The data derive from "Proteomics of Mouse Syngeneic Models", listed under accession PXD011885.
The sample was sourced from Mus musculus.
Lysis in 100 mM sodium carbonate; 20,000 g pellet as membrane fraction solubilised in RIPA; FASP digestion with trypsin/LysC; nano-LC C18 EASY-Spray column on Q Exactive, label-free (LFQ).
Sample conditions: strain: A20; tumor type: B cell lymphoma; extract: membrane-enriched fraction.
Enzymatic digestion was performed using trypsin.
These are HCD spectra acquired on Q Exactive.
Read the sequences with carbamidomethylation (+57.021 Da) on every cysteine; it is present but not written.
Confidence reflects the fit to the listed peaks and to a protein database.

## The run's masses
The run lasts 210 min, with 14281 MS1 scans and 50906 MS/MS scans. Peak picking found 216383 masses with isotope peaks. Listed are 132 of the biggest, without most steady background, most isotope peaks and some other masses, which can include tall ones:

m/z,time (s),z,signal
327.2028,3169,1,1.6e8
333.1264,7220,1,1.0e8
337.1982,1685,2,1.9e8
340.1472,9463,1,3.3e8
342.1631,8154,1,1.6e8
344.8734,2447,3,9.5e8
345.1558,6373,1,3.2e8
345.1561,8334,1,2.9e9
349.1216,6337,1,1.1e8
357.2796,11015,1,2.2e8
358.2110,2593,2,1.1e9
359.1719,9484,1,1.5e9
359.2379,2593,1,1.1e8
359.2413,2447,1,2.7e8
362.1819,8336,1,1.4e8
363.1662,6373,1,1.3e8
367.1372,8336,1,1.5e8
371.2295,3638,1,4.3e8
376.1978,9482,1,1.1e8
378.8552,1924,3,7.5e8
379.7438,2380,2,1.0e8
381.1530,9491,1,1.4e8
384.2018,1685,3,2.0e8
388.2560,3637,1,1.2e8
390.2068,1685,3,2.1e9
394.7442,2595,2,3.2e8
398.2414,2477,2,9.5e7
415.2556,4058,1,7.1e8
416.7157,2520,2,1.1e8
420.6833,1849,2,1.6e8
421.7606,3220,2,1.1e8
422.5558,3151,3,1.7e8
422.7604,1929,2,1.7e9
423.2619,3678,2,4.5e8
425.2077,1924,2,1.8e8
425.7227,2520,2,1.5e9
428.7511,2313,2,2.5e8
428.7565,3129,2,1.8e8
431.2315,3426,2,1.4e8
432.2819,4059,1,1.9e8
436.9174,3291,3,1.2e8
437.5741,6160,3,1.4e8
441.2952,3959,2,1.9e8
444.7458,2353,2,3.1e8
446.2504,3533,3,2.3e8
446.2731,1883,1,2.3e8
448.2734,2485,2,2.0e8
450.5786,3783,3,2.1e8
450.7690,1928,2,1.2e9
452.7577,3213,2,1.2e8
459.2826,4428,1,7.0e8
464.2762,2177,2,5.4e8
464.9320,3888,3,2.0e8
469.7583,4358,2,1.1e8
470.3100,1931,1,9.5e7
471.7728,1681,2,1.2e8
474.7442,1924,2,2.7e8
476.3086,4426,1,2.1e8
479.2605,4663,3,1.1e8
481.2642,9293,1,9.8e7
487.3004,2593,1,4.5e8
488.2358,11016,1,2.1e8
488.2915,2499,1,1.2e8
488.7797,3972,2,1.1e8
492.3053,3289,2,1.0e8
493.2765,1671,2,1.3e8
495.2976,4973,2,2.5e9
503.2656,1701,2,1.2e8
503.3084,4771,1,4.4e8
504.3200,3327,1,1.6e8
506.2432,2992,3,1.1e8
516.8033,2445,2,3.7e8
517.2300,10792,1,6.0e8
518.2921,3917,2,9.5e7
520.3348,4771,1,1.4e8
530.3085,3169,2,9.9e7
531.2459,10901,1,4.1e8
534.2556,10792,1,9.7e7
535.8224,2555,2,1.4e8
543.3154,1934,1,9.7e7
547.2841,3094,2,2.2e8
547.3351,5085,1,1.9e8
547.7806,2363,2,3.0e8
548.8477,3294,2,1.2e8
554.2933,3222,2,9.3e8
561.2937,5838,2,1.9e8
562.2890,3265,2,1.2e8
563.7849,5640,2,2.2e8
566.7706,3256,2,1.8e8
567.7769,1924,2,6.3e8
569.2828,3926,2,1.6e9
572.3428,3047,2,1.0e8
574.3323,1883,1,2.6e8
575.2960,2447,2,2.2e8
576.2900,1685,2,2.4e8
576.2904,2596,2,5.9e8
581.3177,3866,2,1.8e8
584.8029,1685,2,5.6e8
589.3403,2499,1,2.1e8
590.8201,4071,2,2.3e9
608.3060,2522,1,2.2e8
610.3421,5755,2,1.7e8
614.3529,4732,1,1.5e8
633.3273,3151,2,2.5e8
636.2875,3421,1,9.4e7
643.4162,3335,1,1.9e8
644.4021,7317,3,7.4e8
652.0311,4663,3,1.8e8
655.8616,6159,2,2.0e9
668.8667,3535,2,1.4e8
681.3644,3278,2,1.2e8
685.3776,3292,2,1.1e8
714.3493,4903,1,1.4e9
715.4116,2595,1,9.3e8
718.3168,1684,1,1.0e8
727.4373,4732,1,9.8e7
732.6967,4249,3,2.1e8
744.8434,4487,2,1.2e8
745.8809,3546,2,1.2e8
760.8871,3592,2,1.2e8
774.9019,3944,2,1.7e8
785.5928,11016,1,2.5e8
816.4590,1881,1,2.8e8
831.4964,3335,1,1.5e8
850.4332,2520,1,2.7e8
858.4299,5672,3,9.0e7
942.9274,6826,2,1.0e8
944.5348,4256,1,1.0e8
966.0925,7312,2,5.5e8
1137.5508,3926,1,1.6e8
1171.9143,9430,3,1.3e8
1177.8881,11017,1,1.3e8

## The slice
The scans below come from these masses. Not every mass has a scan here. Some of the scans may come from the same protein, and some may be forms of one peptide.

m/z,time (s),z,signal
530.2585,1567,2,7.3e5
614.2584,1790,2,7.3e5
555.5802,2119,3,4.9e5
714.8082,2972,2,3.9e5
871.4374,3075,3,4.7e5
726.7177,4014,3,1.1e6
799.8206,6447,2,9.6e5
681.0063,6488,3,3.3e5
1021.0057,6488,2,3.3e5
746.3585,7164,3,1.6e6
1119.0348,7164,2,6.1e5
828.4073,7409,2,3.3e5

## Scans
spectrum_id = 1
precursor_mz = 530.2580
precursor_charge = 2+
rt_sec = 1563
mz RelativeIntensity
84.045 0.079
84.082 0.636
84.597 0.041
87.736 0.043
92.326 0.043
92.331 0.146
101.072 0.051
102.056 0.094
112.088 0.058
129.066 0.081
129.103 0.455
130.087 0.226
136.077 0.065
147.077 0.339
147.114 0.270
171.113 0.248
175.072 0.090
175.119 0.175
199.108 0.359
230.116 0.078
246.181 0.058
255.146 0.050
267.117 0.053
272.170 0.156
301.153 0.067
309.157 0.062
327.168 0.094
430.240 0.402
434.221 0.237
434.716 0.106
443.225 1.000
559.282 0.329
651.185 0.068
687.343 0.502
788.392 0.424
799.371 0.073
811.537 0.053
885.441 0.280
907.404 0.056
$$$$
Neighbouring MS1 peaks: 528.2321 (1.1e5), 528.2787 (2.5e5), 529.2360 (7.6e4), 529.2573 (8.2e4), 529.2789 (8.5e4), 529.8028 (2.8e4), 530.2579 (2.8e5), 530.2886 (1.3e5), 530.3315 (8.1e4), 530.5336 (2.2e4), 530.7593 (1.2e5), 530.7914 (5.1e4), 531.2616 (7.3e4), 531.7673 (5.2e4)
Peaks accounted for: y1 = 175.119 | y2 = 272.170 | y4 = 430.240 | y5 = 559.282 | y6 = 687.343 | y7 = 788.392 | y8 = 885.441 | y8^2 = 443.225 | b2 = 175.072 | y2-NH3 = 255.146 | y8-H2O^2 = 434.221 | y8-NH3^2 = 434.716 | a2 = 147.077 | internal-PT-CO = 171.113 | internal-PT = 199.108 | internal-TQ = 230.116 | internal-PTQ-H2O = 309.157 | internal-PTQ = 327.168 | imm. E-H2O = 84.045 | imm. Q = 101.072 | imm. E = 102.056 | imm. R-NH3 = 112.088
Best candidate: SSPTQESAPR (99%)
Source protein: Tumor necrosis factor receptor superfamily member 13B (Tnfrsf13b, Q9ET35)

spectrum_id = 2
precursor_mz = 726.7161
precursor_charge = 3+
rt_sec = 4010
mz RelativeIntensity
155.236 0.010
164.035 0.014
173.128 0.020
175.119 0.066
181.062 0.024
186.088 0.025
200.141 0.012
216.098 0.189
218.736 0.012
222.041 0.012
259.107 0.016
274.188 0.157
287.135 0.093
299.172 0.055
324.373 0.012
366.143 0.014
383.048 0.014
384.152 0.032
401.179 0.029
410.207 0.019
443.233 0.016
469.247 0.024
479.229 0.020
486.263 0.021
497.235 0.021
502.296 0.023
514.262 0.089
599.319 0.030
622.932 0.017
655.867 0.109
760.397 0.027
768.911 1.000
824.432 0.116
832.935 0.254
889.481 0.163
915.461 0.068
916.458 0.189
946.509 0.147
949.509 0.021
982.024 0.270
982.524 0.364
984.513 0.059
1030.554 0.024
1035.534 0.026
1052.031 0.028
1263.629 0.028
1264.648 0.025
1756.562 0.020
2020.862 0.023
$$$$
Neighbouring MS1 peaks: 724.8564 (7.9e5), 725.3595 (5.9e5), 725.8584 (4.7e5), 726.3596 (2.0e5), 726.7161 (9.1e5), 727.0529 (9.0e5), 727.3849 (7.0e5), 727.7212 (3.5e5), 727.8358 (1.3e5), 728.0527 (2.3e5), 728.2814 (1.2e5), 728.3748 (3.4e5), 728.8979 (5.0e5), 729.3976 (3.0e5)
Peaks accounted for: y1 = 175.119 | y2 = 274.188 | y4 = 502.296 | y9 = 984.513 | y11^2 = 599.319 | y12^2 = 655.867 | y14^2 = 768.911 | y15^2 = 832.935 | y16^2 = 889.481 | y17^2 = 946.509 | y18^2 = 982.024 | b2 = 216.098 | b3 = 287.135 | b4 = 401.179 | b5 = 514.262 | y14-NH3^2 = 760.397 | y15-NH3^2 = 824.432 | b4-NH3 = 384.152 | b5-NH3 = 497.235 | internal-AN = 186.088 | internal-ANL = 299.172 | y18^2 13C = 982.524
Best candidate: SQANLQPELGRPQAGEVEVR (99%)
Source protein: Tumor necrosis factor receptor superfamily member 13B (Tnfrsf13b, Q9ET35)

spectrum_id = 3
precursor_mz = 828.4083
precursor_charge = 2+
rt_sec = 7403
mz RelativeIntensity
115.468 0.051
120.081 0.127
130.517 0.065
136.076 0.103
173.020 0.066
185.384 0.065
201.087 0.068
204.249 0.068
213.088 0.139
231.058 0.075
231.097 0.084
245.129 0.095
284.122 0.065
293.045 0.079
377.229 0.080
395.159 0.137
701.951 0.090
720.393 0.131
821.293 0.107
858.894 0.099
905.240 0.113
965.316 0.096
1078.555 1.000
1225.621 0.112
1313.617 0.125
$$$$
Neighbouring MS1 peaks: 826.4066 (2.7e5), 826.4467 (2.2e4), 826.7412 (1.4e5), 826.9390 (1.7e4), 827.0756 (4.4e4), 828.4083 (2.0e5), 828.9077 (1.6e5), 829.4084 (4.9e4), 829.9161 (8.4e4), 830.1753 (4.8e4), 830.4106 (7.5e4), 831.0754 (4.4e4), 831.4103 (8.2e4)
Peaks accounted for: y6 = 720.393 | y9 = 1078.555 | y10 = 1225.621 | b2 = 201.087 | internal-ET-H2O = 213.088 | internal-ET = 231.097 | internal-FP = 245.129 | imm. F = 120.081
Best candidate: EAETFPFNPFDLTK (90%)
Source protein: Catalase (Cat, P24270)

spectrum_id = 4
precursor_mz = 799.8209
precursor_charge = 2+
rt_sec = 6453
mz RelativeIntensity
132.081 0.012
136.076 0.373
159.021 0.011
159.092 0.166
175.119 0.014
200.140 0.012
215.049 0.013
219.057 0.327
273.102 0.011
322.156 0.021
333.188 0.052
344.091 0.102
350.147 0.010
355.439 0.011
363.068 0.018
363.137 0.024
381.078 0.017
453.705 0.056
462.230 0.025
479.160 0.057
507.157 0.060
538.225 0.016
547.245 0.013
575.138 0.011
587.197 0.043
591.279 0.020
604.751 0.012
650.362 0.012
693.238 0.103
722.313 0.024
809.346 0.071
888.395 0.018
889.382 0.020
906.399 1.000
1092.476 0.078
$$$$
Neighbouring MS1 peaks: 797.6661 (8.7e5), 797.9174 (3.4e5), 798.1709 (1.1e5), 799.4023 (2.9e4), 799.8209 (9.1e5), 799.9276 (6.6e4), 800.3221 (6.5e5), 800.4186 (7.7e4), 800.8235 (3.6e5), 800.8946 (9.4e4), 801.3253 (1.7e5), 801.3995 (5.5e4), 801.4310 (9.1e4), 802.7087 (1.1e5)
Peaks accounted for: no assignments
Best candidate: unassigned

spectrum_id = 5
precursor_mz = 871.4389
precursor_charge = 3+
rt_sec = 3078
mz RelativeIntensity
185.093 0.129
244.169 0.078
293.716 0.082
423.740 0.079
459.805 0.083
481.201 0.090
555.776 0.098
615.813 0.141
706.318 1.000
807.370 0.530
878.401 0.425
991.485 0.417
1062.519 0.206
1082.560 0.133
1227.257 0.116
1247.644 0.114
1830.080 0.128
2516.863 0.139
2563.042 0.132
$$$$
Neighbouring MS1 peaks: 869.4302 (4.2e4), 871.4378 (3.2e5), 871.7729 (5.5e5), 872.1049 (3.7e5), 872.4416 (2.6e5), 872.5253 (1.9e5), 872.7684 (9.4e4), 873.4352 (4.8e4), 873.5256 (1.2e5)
Peaks accounted for: y4 = 481.201 | y7 = 706.318 | y8 = 807.370 | y9 = 878.401 | y10 = 991.485 | y11 = 1062.519 | internal-PS = 185.093
Best candidate: AQRPSTTTTTTTTTTALATPAGCSSK (90%)
Source protein: Nucleoporin NUP188 (Nup188, Q6ZQH8)

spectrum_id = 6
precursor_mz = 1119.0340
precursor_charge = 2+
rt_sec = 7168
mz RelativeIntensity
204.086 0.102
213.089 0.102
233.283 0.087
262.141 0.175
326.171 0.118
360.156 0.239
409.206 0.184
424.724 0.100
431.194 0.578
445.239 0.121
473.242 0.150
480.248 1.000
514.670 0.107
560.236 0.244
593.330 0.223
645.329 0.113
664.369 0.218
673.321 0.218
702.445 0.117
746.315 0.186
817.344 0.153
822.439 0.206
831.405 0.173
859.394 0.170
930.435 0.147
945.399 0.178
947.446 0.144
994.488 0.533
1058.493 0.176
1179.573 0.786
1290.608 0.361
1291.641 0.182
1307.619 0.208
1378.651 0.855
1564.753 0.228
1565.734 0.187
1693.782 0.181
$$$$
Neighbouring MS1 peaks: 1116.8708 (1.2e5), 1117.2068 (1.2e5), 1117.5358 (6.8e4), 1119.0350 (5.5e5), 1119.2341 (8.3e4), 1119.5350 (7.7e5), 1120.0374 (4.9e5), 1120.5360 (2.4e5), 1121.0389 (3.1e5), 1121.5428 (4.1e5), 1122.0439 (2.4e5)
Peaks accounted for: y2 = 262.141 | y3 = 409.206 | y4 = 480.248 | y5 = 593.330 | y6 = 664.369 | y8 = 822.439 | y10 = 994.488 | y12 = 1179.573 | y13 = 1307.619 | y14 = 1378.651 | y15 = 1564.753 | y16 = 1693.782 | b3 = 326.171 | b4 = 473.242 | b6 = 673.321 | b7 = 859.394 | b8 = 930.435 | b9 = 1058.493 | y13-NH3 = 1290.608 | y18-H2O^2 = 947.446 | a6 = 645.329 | a7 = 831.405 | internal-PD = 213.089 | internal-PDF = 360.156 | internal-PDFA = 431.194 | internal-PDFAE = 560.236 | internal-PDFAEW = 746.315
Best candidate: LPDFAEWAQGQGDASAIAFDK (99%)
Source protein: H2-M alpha (H2-DMa, Q31621)

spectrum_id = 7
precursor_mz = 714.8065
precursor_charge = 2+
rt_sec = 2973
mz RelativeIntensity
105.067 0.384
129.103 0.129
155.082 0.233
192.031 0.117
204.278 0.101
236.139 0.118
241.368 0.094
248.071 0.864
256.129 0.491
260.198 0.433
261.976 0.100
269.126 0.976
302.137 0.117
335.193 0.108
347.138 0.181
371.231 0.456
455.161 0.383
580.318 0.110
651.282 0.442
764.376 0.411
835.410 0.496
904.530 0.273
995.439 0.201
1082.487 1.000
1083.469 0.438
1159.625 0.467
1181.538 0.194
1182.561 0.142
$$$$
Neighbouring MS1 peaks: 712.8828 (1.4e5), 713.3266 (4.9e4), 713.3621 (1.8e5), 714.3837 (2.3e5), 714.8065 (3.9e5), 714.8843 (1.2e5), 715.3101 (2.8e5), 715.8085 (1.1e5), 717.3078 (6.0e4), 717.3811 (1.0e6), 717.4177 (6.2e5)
Peaks accounted for: y5 = 651.282 | y6 = 764.376 | y7 = 835.410 | y8 = 995.439 | y9 = 1082.487 | y10 = 1181.538 | b2 = 248.071 | b3 = 347.138
Best candidate: SCVSCALTCSQR (99%)
Source protein: Tumor necrosis factor receptor superfamily member 13B (Tnfrsf13b, Q9ET35)

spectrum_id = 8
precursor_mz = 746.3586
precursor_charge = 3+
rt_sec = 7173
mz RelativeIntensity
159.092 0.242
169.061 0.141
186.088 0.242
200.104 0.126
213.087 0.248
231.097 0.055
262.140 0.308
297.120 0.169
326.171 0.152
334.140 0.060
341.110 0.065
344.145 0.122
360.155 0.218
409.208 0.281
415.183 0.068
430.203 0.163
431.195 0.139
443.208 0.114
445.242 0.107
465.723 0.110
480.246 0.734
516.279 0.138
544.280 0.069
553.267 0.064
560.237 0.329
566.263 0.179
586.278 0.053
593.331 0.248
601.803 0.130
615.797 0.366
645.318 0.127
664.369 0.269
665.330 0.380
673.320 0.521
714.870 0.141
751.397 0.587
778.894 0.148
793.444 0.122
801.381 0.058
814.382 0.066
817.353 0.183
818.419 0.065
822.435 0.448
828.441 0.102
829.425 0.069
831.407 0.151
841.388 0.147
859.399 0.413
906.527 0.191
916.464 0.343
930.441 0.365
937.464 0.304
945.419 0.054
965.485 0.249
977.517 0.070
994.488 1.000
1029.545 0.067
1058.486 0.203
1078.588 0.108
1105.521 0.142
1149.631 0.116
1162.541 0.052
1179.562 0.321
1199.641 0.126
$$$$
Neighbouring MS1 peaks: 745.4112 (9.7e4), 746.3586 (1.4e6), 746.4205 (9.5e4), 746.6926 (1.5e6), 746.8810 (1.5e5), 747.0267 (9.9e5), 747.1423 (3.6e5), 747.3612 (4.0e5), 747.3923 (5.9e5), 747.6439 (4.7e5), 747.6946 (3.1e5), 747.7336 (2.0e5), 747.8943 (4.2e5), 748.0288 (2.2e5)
The same neutral mass as scan 6, at another charge and at about the same time. The peaks in common include scan 6's y2, y3, y4, y5, y6, y8, y10 and y12.
Peaks accounted for: y2 = 262.140 | y3 = 409.208 | y4 = 480.246 | y5 = 593.331 | y6 = 664.369 | y7 = 751.397 | y8 = 822.435 | y9 = 937.464 | y10 = 994.488 | y12 = 1179.562 | b3 = 326.171 | b5 = 544.280 | b6 = 673.320 | b7 = 859.399 | b8 = 930.441 | b9 = 1058.486 | y11-NH3 = 1105.521 | y11-NH3^2 = 553.267 | y12-NH3 = 1162.541 | y13-H2O^2 = 645.318 | b7-H2O = 841.388 | a5 = 516.279 | a7 = 831.407 | internal-QG = 186.088 | internal-AQ = 200.104 | internal-PD = 213.087 | internal-DFA = 334.140 | internal-PDF = 360.155 | internal-PDFA = 431.195 | internal-WAQG = 443.208 | internal-PDFAE = 560.237 | imm. W = 159.092
Best candidate: LPDFAEWAQGQGDASAIAFDK (99%)
Source protein: H2-M alpha (H2-DMa, Q31621)

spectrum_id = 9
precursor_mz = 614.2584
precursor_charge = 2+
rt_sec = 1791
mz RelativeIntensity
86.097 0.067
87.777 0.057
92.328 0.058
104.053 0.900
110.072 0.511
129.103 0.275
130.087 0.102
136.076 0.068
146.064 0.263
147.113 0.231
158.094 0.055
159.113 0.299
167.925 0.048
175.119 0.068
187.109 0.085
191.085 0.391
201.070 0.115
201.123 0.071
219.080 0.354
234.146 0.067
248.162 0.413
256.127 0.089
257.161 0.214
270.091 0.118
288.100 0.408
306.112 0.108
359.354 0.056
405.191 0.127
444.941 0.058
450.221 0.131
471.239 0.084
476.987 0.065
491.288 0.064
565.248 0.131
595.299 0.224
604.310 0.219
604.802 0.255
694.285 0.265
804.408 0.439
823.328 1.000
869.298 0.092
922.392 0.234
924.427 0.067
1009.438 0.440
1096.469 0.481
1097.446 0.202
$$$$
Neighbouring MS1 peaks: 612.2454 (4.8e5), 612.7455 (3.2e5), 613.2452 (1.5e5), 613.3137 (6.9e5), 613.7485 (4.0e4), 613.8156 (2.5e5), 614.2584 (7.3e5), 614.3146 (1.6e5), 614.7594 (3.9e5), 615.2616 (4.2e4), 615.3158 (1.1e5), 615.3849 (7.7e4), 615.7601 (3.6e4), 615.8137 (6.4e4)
Peaks accounted for: y1 = 147.113 | y2 = 248.162 | y4 = 450.221 | y5 = 565.248 | y6 = 694.285 | y7 = 823.328 | y8 = 922.392 | y9 = 1009.438 | y10 = 1096.469 | b2 = 219.080 | b3 = 306.112 | y1-H2O = 129.103 | y1-NH3 = 130.087 | b2-H2O = 201.070 | b3-H2O = 288.100 | a2 = 191.085 | internal-SV-CO = 159.113 | internal-SV = 187.109 | imm. M = 104.053
Best candidate: MSSVEEDSDTK (99%)
Source protein: Scaffold attachment factor B1 (Safb, D3YXK2)

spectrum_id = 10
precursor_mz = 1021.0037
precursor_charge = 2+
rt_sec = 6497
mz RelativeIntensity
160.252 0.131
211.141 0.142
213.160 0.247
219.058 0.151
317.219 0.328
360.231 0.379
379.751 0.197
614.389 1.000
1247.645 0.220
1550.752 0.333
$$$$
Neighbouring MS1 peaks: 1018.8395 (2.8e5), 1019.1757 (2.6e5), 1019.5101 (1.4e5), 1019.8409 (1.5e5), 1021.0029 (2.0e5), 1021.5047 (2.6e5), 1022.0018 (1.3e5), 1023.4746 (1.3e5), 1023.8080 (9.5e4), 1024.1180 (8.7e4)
Peaks accounted for: y3 = 317.219 | y6 = 614.389 | y11 = 1247.645 | y14 = 1550.752 | b2 = 213.160 | b3 = 360.231
Best candidate: VLFMSSEENQDFPTVGLK (90%)
Source protein: Glycoprotein-N-acetylgalactosamine 3-beta-galactosyltransferase 1 (C1galt1, Q9JJ06)

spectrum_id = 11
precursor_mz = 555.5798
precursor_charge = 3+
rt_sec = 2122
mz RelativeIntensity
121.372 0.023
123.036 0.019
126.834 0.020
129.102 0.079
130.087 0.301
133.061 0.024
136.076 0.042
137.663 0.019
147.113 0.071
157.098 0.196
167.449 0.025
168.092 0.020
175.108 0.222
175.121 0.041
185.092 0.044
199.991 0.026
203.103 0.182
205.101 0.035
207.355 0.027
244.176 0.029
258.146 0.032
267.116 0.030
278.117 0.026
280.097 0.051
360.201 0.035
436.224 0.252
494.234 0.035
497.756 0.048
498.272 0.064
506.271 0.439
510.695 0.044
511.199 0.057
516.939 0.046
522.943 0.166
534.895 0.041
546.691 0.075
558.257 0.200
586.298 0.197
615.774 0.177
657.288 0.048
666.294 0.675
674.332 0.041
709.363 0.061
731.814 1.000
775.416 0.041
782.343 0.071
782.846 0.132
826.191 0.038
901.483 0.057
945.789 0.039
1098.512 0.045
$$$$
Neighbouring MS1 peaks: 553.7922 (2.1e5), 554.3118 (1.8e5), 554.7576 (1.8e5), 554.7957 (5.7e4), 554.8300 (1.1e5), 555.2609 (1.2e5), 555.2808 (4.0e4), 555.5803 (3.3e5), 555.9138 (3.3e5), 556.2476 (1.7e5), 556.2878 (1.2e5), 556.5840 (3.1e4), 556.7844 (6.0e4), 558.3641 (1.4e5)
Peaks accounted for: y1 = 175.121 | y3 = 360.201 | y5 = 586.298 | y7^2 = 436.224 | y9^2 = 558.257 | y10^2 = 615.774 | y11^2 = 666.294 | y12^2 = 731.814 | y13^2 = 782.343 | b2 = 203.103 | y11-H2O^2 = 657.288 | b2-H2O = 185.092 | a2 = 175.108 | y13^2 13C = 782.846
Best candidate: TTMTDEDREPENAR (99%)
Source protein: AT-rich interactive domain-containing protein 3A (Arid3a, Q62431)

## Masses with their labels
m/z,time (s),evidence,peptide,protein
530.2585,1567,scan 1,SSPTQESAPR,Tnfrsf13b
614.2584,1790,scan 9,MSSVEEDSDTK,Safb
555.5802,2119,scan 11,TTMTDEDREPENAR,Arid3a
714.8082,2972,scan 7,SCVSCALTCSQR,Tnfrsf13b
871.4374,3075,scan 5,AQRPSTTTTTTTTTTALATPAGCSSK,Nup188
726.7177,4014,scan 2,SQANLQPELGRPQAGEVEVR,Tnfrsf13b
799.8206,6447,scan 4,unknown,-
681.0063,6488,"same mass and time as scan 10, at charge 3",VLFMSSEENQDFPTVGLK,C1galt1
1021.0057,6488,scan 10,VLFMSSEENQDFPTVGLK,C1galt1
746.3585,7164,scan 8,LPDFAEWAQGQGDASAIAFDK,H2-DMa
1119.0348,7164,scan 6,LPDFAEWAQGQGDASAIAFDK,H2-DMa
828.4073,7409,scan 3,EAETFPFNPFDLTK,Cat

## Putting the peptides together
- Scans 1, 2 and 7: 3 peptides of Tumor necrosis factor receptor superfamily member 13B (Tnfrsf13b, Q9ET35). These scans cover residues 18-29, 82-101 and 202-211 of its 249 residues.